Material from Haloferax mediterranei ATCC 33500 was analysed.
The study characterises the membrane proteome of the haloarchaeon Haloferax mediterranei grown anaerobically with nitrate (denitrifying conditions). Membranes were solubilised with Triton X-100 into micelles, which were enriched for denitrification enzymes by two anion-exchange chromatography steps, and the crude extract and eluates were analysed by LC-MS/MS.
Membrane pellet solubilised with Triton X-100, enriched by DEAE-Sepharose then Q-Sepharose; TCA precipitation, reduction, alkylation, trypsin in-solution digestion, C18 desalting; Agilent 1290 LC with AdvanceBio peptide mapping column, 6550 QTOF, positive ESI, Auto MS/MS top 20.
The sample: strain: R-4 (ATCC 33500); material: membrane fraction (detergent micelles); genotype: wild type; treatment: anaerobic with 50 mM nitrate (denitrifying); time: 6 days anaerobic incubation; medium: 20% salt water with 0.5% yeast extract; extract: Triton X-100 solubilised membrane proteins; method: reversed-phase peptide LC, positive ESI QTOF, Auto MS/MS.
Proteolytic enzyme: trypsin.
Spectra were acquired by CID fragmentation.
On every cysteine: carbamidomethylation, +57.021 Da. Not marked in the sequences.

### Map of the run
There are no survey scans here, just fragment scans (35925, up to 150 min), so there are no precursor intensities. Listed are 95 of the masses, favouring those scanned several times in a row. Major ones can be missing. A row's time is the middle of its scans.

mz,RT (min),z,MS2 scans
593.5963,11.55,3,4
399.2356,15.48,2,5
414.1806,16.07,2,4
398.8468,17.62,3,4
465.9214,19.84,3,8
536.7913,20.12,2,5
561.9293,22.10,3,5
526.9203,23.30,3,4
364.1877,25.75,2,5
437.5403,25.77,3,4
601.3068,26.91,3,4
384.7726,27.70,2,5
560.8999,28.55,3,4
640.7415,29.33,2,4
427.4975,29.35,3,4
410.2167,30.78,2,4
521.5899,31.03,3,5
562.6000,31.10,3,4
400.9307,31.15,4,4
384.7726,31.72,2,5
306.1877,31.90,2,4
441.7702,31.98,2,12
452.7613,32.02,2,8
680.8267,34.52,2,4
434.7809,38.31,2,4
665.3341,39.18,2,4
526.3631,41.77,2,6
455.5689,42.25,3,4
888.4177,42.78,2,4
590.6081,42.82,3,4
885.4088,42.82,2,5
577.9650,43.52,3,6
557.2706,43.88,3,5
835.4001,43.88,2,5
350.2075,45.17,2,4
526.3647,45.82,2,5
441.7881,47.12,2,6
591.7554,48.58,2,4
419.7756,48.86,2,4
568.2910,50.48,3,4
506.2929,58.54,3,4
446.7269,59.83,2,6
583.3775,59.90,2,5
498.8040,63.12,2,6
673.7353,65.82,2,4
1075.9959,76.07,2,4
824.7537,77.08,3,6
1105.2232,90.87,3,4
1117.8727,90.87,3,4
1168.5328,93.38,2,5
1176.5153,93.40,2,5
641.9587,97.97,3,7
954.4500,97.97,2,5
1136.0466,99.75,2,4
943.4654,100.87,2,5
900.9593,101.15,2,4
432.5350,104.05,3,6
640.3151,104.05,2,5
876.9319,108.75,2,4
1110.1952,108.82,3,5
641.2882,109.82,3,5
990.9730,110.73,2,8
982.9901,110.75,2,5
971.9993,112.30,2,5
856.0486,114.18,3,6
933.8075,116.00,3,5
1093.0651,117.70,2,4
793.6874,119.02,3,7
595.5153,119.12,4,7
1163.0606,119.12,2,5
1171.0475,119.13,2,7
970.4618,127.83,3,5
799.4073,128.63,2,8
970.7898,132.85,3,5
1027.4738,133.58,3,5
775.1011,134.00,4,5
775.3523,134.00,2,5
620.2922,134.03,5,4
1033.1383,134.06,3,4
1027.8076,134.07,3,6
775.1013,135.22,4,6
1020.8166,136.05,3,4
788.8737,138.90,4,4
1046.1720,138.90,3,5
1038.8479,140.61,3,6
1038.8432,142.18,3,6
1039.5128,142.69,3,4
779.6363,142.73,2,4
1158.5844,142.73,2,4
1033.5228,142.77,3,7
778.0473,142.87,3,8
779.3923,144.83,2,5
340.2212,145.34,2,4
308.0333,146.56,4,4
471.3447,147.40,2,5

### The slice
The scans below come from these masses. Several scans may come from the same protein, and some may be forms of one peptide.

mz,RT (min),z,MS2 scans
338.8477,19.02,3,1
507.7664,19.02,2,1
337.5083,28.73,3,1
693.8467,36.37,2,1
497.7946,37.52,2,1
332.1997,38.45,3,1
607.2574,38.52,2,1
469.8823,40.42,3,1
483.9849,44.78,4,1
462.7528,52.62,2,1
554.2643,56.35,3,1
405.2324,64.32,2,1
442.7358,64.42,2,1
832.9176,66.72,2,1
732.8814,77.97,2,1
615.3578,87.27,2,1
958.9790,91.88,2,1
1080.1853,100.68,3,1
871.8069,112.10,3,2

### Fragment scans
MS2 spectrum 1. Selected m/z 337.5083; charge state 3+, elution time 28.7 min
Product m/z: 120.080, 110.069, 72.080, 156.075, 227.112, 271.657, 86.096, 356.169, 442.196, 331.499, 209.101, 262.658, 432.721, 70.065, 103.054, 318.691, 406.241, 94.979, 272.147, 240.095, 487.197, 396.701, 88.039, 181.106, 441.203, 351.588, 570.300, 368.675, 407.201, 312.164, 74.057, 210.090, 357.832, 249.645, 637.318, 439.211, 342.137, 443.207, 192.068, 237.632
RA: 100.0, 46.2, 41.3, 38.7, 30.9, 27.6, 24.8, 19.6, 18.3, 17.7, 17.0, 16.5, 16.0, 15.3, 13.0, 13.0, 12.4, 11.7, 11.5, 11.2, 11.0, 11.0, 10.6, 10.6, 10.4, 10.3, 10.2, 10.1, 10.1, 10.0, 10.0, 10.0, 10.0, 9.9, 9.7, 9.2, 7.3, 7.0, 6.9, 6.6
Identified fragments: y1 +H 156.075; y2 +A 227.112; y3 +D 342.137; y4 +V 441.203; y7++ +HTI 396.701; b3 +FAH 356.169; b5 +TI 570.300; y2-H2O 209.101; y6-H2O 637.318; b4-H2O 439.211; p-H2O+++ 331.499; V immonium 72.080; L/I immonium 86.096; D immonium 88.039; H immonium 110.069; F immonium 120.080
Call: FAHTIVDAH
Certainty: 99%
Protein: Thymidylate synthase (thyA, I3R8M3)

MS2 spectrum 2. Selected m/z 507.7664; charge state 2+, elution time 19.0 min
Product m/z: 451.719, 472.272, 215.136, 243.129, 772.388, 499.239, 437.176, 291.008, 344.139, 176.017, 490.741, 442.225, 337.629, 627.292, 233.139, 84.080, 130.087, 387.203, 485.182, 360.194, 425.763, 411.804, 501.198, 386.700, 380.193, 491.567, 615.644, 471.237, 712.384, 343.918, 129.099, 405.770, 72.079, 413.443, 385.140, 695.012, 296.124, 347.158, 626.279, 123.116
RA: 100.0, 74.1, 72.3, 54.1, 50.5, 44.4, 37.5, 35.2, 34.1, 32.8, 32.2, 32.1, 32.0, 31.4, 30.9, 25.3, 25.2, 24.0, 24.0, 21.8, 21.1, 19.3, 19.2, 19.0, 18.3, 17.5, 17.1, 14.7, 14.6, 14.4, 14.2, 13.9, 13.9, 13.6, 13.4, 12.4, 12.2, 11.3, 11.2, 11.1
Identified fragments: y4 472.272; y6 +HY 772.388; y6++ 386.700; b3 +IEH 380.193; y1-NH3 130.087; y7-H2O++ 442.225; a2 215.136; internal-YPV 360.194; V immonium 72.079; K-NH3 immonium 84.080
Call: IEHYPVEK
Certainty: 85%
Other candidates: something else (prob. 15%)
Protein: Thioredoxin (trxA, I3R5E2)

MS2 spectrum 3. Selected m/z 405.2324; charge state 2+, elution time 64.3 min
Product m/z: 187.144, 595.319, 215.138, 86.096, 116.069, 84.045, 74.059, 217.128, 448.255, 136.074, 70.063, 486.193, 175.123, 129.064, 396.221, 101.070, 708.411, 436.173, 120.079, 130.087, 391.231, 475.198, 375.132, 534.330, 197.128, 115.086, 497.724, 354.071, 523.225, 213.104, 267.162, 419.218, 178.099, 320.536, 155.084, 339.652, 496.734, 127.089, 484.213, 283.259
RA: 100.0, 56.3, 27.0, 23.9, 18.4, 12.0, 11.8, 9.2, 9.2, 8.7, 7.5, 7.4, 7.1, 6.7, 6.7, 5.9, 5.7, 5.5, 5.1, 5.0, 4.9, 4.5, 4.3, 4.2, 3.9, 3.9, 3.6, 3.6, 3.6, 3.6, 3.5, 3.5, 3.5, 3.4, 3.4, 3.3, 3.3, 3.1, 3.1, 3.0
Identified fragments: y3 +PFK 391.231; y4 +G 448.255; y5 +F 595.319; y6 +L 708.411; b2 +TL 215.138; y1-NH3 130.087; b2-H2O 197.128; a1 74.059; a2 187.144; p-H2O++ 396.221; P immonium 70.063; L/I immonium 86.096; F immonium 120.079
Call: TLFGPFK
Certainty: 95%
Protein: NADH dehydrogenase, subunit M (Ubiquinone) (nuoM, I3R393)

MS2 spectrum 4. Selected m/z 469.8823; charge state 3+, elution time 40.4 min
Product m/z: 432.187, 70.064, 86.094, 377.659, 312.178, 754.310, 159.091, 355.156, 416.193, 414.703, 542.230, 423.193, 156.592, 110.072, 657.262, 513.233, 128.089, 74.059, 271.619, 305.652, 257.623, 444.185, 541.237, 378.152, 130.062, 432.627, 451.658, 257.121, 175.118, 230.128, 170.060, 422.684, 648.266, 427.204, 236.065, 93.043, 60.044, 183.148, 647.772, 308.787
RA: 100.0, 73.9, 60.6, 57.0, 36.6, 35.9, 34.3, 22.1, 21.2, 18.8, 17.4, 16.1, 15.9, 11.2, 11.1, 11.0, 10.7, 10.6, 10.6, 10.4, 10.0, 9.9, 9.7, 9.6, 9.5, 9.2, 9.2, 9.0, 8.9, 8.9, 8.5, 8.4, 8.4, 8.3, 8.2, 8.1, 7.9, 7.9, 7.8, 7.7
Identified fragments: y1 +R 175.118; y2 +H 312.178; y2++ 156.592; y3 +D 427.204; y4 +D 542.230; y4++ 271.619; y5 +D 657.262; y6 +P 754.310; y6++ 377.659; y11++ 647.772; y11+++ 432.187; a2 183.148; internal-GEAW 444.185; internal-PGEAW 541.237; P immonium 70.064; L/I immonium 86.094; H immonium 110.072; W immonium 159.091
Call: LPGEAWPDDDHR
Certainty: 99%
Protein: Thymidylate synthase (thyA, I3R8M3)

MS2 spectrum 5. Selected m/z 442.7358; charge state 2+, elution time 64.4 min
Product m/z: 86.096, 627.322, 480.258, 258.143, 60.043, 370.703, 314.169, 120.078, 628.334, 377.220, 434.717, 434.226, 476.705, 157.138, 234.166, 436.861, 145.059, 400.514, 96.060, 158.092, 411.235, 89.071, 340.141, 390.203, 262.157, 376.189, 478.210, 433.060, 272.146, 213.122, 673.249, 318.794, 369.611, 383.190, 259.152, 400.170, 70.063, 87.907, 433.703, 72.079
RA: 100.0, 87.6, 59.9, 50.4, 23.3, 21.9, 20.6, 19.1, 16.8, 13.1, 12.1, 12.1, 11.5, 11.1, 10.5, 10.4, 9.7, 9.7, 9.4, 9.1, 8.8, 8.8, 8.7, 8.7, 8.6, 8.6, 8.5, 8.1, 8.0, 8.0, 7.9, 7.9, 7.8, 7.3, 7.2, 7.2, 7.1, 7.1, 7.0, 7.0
Identified fragments: y4 480.258; y5 +F 627.322; y5++ 314.169; y6++ +L 370.703; b2 +SG 145.059; b3 +L 258.143; y1-NH3 158.092; a1 60.043; p-NH3++ 434.226; L/I immonium 86.096; F immonium 120.078
Call: SGLFGFTR
Certainty: 80%
Other candidates: something else (prob. 20%)
Protein: 3-ketoacyl-ACP reductase (phaB2, I3R9Y8), if the peptide is right

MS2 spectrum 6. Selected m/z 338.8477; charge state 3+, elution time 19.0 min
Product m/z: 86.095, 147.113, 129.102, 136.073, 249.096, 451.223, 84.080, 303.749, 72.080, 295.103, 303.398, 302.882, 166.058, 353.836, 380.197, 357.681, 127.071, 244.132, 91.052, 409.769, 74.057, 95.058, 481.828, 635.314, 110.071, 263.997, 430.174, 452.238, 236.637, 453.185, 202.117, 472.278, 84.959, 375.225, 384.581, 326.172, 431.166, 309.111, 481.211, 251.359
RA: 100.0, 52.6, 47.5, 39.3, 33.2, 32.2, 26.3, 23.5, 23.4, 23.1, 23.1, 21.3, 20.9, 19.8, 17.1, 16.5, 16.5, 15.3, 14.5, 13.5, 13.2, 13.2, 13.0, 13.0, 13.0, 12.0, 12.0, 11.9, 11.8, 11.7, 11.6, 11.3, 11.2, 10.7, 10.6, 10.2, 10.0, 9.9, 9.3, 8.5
Identified fragments: y1 +K 147.113; y3 +VE 375.225; y4 +P 472.278; y4++ 236.637; y7++ +EHY 451.223; b3 +IEH 380.197; y1-H2O 129.102; internal-PVE 326.172; internal-EHY 430.174; V immonium 72.080; K-NH3 immonium 84.080; L/I immonium 86.095; H immonium 110.071; Y immonium 136.073
Call: IEHYPVEK
Certainty: 98%
Protein: Thioredoxin (trxA, I3R5E2)

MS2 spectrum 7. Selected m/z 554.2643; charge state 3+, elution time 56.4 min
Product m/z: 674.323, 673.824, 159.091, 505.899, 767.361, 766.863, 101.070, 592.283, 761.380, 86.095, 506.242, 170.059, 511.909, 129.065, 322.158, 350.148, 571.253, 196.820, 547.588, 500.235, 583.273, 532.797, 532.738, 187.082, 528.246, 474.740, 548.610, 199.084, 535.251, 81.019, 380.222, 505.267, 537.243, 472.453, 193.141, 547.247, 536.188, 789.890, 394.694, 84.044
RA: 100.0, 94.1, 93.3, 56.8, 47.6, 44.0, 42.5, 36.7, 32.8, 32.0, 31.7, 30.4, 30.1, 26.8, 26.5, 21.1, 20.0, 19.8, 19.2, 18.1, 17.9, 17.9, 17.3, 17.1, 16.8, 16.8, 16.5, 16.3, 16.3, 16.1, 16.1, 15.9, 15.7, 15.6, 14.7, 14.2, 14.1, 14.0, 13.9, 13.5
Identified fragments: y6 761.380; y10++ 592.283; y11++ +Y 673.824; y12++ +W 766.863; b2 +GA 129.065; y10-H2O++ 583.273; a2 101.070; E-H2O immonium 84.044; L/I immonium 86.095; W immonium 159.091; y11++ 13C 674.323; y12++ 13C 767.361
Call: GAWYGDHLDELQTR
Certainty: 90%
Protein: Thymidylate synthase (thyA, I3R8M3)

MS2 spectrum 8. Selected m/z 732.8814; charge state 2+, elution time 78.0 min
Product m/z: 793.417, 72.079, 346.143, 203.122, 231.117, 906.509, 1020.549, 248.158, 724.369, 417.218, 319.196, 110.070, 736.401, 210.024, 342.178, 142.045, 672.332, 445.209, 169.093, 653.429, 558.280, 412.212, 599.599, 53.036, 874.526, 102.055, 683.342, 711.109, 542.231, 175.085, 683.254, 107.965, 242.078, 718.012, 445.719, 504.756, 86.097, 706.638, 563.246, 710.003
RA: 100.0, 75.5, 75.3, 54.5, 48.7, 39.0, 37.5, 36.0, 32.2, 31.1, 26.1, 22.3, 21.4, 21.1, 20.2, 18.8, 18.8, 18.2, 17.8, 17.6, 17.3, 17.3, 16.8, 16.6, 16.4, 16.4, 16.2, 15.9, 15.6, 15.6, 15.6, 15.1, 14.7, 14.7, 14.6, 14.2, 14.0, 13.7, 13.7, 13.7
Identified fragments: y2 +TK 248.158; y3 +A 319.196; y7 736.401; y8 +G 793.417; y9 +L 906.509; y10 +N 1020.549; y13++ +MDV 683.342; b2 +VM 231.117; b3 +D 346.143; b4 +V 445.209; b6 +NL 672.332; b5-NH3 542.231; a2 203.122; p-NH3++ 724.369; internal-NLGG 342.178; V immonium 72.079; L/I immonium 86.097
Call: VMDVNLGGVFNATK
Certainty: 99%
Protein: 3-ketoacyl-ACP reductase (phaB2, I3R9Y8)

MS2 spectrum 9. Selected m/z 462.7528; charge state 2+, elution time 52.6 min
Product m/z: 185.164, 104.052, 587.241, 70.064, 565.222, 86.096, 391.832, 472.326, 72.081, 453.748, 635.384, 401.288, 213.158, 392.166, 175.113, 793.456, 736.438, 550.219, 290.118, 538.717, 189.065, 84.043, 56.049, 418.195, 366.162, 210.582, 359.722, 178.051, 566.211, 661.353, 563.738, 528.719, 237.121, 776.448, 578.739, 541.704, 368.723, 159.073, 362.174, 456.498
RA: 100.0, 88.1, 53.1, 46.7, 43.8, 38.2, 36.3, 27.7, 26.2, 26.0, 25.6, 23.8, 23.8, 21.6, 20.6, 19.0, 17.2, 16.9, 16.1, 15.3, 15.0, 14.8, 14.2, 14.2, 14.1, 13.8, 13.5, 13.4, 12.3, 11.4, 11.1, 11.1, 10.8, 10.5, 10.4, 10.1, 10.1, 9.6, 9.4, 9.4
Identified fragments: y3 +LLR 401.288; y4 +A 472.326; y5 +Y 635.384; y6 +T 736.438; y6++ 368.723; y7 +G 793.456; b3 +MGT 290.118; y6-H2O++ 359.722; p-H2O++ 453.748; L/I immonium 86.096; M immonium 104.052
Call: MGTYALLR
Certainty: 99%
Protein: NADH dehydrogenase, subunit M (Ubiquinone) (nuoM, I3R393)

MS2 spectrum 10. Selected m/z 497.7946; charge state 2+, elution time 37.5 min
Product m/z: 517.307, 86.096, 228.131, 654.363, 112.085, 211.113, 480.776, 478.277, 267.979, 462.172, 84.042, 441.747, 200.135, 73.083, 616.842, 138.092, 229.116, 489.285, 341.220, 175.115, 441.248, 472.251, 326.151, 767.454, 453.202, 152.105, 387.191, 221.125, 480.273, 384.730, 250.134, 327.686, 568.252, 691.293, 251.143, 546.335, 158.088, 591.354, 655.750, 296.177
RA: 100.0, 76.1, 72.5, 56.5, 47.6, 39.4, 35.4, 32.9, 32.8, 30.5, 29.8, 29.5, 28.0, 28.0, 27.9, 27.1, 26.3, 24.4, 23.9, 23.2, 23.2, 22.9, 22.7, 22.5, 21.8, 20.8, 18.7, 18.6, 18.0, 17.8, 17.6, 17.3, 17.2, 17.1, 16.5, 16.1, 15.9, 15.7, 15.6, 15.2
Identified fragments: y1 +R 175.115; y4 +LTQ 517.307; y5 +H 654.363; y5++ 327.686; y6 +L 767.454; y7++ +N 441.248; b2 +LN 228.131; b3 +L 341.220; b4 +H 478.277; b5 +L 591.354; b5++ 296.177; y3-NH3 387.191; a2 200.135; p-NH3++ 489.285; L/I immonium 86.096; R-NH3 immonium 112.085
Call: LNLHLTQR
Certainty: 99%
Protein: Thymidylate synthase (thyA, I3R8M3)

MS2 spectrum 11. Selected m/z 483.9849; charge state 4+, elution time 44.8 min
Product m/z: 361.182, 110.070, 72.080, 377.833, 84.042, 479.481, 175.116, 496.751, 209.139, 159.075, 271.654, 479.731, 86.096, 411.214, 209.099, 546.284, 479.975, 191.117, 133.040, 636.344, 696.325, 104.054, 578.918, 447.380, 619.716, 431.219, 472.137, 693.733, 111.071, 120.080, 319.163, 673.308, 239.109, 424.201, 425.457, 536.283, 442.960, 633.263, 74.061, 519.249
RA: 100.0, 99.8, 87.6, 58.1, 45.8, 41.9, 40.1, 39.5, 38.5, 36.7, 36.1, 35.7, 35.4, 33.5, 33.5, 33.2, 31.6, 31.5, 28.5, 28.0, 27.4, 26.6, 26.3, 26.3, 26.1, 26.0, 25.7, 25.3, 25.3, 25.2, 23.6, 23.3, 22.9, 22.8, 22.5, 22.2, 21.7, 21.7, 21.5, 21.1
Identified fragments: y1 +R 175.116; y3 +GE 361.182; y5 +GT 519.249; b9++ 496.751; b10++ +V 546.284; y12-H2O++ 673.308; a2 191.117; p-H2O++++ 479.481; p-NH3++++ 479.731; internal-GT 159.075; V immonium 72.080; L/I immonium 86.096; H immonium 110.070; F immonium 120.080
Call: FAHTIVDAHVYCGTGER
Certainty: 50%
Other candidates: something else (prob. 50%)
Protein: Thymidylate synthase (thyA, I3R8M3), if the peptide is right

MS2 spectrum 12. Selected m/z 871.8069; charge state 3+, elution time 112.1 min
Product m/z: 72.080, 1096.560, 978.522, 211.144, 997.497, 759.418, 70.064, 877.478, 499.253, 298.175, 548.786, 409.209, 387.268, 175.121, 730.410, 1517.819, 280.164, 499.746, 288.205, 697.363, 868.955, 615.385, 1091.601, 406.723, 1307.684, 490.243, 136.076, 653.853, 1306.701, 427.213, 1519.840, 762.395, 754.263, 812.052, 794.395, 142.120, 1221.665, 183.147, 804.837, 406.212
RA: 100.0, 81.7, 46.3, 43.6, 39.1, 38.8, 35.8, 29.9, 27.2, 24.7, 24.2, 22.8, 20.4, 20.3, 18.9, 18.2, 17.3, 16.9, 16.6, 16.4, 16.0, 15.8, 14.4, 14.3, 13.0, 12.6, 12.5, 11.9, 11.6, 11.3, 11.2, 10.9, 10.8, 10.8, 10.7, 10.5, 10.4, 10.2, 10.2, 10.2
Identified fragments: y1 +R 175.121; y2 +L 288.205; y3 +V 387.268; y5 +DI 615.385; y6 +D 730.410; y7 +F 877.478; y8 +T 978.522; y9 +L 1091.601; y11 +SE 1307.684; y13 +PL 1517.819; y13++ 759.418; b7++ 406.212; b9 +AD 997.497; b9++ 499.253; b10 +V 1096.560; b10++ 548.786; b12 +PL 1306.701; b12++ 653.853; b13++ +S 697.363; b16++ +ELT 868.955; b7-NH3 794.395; b9-H2O++ 490.243; internal-PL 211.144; internal-PLS-H2O 280.164; internal-PLS 298.175; P immonium 70.064; V immonium 72.080
Call: ERPTLDVADVPLSELTFDDIVLR
Certainty: 90%
Protein: Thymidylate synthase (thyA, I3R8M3)

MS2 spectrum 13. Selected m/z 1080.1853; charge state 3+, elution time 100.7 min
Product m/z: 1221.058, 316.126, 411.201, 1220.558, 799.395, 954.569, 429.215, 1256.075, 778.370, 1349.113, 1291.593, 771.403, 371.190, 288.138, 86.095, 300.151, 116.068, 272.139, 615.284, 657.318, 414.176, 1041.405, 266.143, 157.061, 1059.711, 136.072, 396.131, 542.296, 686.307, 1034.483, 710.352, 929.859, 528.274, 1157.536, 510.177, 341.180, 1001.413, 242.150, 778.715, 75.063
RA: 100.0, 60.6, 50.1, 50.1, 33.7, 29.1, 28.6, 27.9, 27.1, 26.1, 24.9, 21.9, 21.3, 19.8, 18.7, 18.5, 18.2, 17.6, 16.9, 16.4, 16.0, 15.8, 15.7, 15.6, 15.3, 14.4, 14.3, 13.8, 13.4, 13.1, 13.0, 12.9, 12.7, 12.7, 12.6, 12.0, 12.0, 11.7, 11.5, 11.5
Identified fragments: y9 954.569; y22++ 1220.558; y23++ +A 1256.075; y24++ +A 1291.593; y25++ +D 1349.113; b2 +EW 316.126; b3 +L 429.215; b4 +L 542.296; b5 +D 657.318; b7 +AA 799.395; y19-NH3++ 1034.483; b3-H2O 411.201; b6-H2O 710.352; a2 288.138; a7 771.403; internal-LQ 242.150; internal-LDA 300.151; internal-LDAA 371.190; L/I immonium 86.095; y22++ 13C 1221.058
Call: EWLLDAAPEEADGEEDYDHVPGLLLQASR
Certainty: 90%
Protein: Thymidylate synthase (thyA, I3R8M3)

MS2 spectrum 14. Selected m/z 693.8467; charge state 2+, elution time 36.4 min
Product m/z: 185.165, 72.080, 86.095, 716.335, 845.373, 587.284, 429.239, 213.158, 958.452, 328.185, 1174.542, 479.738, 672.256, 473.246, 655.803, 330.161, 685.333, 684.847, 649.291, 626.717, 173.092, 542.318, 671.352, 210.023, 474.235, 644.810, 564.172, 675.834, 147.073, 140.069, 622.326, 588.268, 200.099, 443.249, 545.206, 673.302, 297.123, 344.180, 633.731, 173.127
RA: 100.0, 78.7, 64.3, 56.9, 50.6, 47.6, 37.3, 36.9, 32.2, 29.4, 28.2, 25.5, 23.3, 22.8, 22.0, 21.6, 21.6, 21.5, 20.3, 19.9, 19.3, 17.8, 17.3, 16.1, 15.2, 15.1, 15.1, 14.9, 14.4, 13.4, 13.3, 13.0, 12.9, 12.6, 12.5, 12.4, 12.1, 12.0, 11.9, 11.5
Identified fragments: y4 473.246; y5 +N 587.284; y6 +E 716.335; y7 +E 845.373; y8 +L 958.452; y8++ 479.738; y10 +DT 1174.542; b2 +VL 213.158; b3 +D 328.185; b4 +T 429.239; b5 +L 542.318; b6 +E 671.352; a2 185.165; p-H2O++ 684.847; p-NH3++ 685.333; internal-TLE 344.180; internal-LDTL 443.249; V immonium 72.080; L/I immonium 86.095
Call: VLDTLEENPNSR
Certainty: 99%
Protein: Thymidylate synthase (thyA, I3R8M3)

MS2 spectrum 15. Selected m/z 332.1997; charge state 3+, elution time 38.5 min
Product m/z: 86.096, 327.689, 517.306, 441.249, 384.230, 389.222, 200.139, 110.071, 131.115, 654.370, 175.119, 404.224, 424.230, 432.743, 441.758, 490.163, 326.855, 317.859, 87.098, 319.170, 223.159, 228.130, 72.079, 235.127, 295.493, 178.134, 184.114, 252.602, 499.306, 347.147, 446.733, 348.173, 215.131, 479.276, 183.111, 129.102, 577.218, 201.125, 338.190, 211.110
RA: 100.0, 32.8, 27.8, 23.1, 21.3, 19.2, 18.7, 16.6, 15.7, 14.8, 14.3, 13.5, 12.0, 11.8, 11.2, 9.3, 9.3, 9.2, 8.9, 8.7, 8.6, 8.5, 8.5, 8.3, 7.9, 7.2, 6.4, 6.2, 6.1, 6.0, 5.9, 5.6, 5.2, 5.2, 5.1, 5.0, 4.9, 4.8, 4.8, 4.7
Same neutral mass as scan 10, at another charge. The peaks in common include scan 10's b2, y1, y4, y5, y5++ and y7++.
Identified fragments: y1 +R 175.119; y3 +TQ 404.224; y4 +L 517.306; y5 +H 654.370; y5++ 327.689; y6++ +L 384.230; y7++ +N 441.249; b2 +LN 228.130; y4-H2O 499.306; y5-NH3++ 319.170; y7-NH3++ 432.743; b2-NH3 211.110; b6-NH3++ 338.190; a2 200.139; L/I immonium 86.096; H immonium 110.071; L/I immonium 13C 87.098
Call: LNLHLTQR
Certainty: 99%
Protein: Thymidylate synthase (thyA, I3R8M3)

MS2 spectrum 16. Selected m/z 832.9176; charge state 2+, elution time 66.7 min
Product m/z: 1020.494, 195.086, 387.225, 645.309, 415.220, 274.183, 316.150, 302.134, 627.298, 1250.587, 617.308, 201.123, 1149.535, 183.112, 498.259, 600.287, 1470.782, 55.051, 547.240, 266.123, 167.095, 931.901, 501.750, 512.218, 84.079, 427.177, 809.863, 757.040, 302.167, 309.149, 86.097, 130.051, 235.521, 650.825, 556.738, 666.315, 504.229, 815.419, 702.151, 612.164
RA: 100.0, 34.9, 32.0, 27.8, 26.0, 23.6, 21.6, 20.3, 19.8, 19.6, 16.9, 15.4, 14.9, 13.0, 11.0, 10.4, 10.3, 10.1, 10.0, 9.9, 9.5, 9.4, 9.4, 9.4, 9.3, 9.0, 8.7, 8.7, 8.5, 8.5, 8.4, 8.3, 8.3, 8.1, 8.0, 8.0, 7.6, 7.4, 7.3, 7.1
Identified fragments: y2 +VR 274.183; y8 1020.494; y9 +E 1149.535; y10 +T 1250.587; b2 +LS 201.123; b3 +D 316.150; b4 +V 415.220; b6 +TE 645.309; y8-H2O++ 501.750; y11-H2O++ 666.315; b2-H2O 183.112; b5-H2O 498.259; b6-H2O 627.298; a4 387.225; a6 617.308; internal-SDV 302.134; L/I immonium 86.097
Call: LSDVTEPEEYLDVR
Certainty: 90%
Protein: Thymidylate synthase (thyA, I3R8M3)

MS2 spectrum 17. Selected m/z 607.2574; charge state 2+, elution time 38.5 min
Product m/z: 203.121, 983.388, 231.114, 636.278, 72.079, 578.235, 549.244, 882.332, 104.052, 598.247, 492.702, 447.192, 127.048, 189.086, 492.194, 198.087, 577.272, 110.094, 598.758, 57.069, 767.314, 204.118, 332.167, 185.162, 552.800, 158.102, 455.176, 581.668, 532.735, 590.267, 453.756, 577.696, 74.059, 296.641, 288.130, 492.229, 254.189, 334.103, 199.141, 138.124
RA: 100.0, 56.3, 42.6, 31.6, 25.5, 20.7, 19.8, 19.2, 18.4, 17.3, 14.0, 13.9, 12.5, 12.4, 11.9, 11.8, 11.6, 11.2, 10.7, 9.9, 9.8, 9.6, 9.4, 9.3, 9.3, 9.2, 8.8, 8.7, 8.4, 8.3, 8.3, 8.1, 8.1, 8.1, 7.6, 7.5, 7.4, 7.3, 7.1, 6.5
Identified fragments: y4 492.229; y5 +G 549.244; y6 +S 636.278; y7 +M 767.314; y8 +D 882.332; y9 +T 983.388; y9++ 492.194; b2 +MV 231.114; b3 +T 332.167; b4 +D 447.192; b5 +M 578.235; y10-H2O++ 532.735; a2 203.121; p-H2O++ 598.247; internal-DMS 334.103; V immonium 72.079; T immonium 74.059; M immonium 104.052
Call: MVTDMSGMADR
Certainty: 99%
Protein: NADH dehydrogenase, subunit M (Ubiquinone) (nuoM, I3R393)

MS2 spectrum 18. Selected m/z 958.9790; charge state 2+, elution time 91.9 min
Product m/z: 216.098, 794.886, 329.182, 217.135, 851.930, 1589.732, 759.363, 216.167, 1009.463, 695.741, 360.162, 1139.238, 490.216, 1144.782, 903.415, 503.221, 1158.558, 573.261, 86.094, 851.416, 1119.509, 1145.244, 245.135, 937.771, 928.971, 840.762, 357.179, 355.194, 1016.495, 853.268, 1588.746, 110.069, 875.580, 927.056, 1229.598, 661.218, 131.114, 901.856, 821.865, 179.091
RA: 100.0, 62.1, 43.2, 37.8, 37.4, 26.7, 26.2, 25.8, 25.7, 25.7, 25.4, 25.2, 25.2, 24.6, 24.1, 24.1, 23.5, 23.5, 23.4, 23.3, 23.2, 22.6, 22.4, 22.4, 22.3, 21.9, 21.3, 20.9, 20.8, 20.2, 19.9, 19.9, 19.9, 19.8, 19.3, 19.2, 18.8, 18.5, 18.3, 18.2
Identified fragments: y4 490.216; y9 903.415; y10 +L 1016.495; y12 +AA 1158.558; y13 +A 1229.598; y16 +PDF 1588.746; y16++ 794.886; y17++ +L 851.416; b2 +SQ 216.098; b3 +L 329.182; b7 759.363; y3-H2O 357.179; internal-PDFAAA 573.261; L/I immonium 86.094
Call: SQLPDFAAALDAAGVDAER
Certainty: 90%
Protein: Thioredoxin (trxA, I3R5E2)

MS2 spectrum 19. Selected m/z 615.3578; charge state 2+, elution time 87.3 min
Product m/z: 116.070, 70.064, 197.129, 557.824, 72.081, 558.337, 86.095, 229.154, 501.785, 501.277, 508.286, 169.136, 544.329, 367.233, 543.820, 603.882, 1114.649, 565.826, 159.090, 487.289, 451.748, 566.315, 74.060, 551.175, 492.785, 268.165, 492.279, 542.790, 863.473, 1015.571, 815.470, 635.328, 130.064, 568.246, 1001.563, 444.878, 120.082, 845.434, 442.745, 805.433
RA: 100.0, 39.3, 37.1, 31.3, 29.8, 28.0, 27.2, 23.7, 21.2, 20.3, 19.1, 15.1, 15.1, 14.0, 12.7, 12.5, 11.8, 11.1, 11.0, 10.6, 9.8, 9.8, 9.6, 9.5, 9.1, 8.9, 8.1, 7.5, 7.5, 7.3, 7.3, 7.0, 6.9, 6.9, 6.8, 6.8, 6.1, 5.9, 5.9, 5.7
Identified fragments: y1 +P 116.070; y2 +L 229.154; y7 863.473; y10++ +PVA 565.826; b2 +VP 197.129; b4 +VA 367.233; b8 815.470; b9 +W 1001.563; b9++ 501.277; b10 +L 1114.649; b10++ 557.824; y5-H2O 635.328; y9-H2O 1015.571; y9-H2O++ 508.286; b9-H2O++ 492.279; a2 169.136; internal-PVA 268.165; P immonium 70.064; V immonium 72.081; T immonium 74.060; L/I immonium 86.095; W immonium 159.090; b9-H2O++ 13C 492.785
Call: VPVAPLHTWLP
Certainty: 99%
Protein: NADH dehydrogenase, subunit M (Ubiquinone) (nuoM, I3R393)

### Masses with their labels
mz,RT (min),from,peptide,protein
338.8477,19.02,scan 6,IEHYPVEK,trxA
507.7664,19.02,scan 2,IEHYPVEK,trxA
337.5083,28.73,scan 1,FAHTIVDAH,thyA
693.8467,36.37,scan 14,VLDTLEENPNSR,thyA
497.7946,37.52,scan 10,LNLHLTQR,thyA
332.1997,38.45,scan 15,LNLHLTQR,thyA
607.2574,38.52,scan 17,MVTDMSGMADR,nuoM
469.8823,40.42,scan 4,LPGEAWPDDDHR,thyA
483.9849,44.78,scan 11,FAHTIVDAHVYCGTGER (uncertain),"thyA, if the peptide is right"
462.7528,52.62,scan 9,MGTYALLR,nuoM
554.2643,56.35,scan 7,GAWYGDHLDELQTR,thyA
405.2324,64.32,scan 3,TLFGPFK,nuoM
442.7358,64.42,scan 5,SGLFGFTR (uncertain),"phaB2, if the peptide is right"
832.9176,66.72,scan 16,LSDVTEPEEYLDVR,thyA
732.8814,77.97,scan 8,VMDVNLGGVFNATK,phaB2
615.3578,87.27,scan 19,VPVAPLHTWLP,nuoM
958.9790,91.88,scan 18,SQLPDFAAALDAAGVDAER,trxA
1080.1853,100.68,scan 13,EWLLDAAPEEADGEEDYDHVPGLLLQASR,thyA
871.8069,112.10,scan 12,ERPTLDVADVPLSELTFDDIVLR,thyA

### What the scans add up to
- Scans 1, 4, 7, 10, 12, 13, 14, 15 and 16: 8 peptides of Thymidylate synthase (thyA, I3R8M3). These scans cover residues 114-125, 139-150, 183-190, 223-231, 240-296 and 300-322 of its 336 residues. Scan 11 may belong here too.
- Scans 2, 6 and 18: 2 peptides of Thioredoxin (trxA, I3R5E2). These scans cover residues 48-74 of its 126 residues.
- Scans 3, 9, 17 and 19: 4 peptides of NADH dehydrogenase, subunit M (Ubiquinone) (nuoM, I3R393). These scans cover residues 237-247, 268-275, 372-382 and 450-456 of its 509 residues.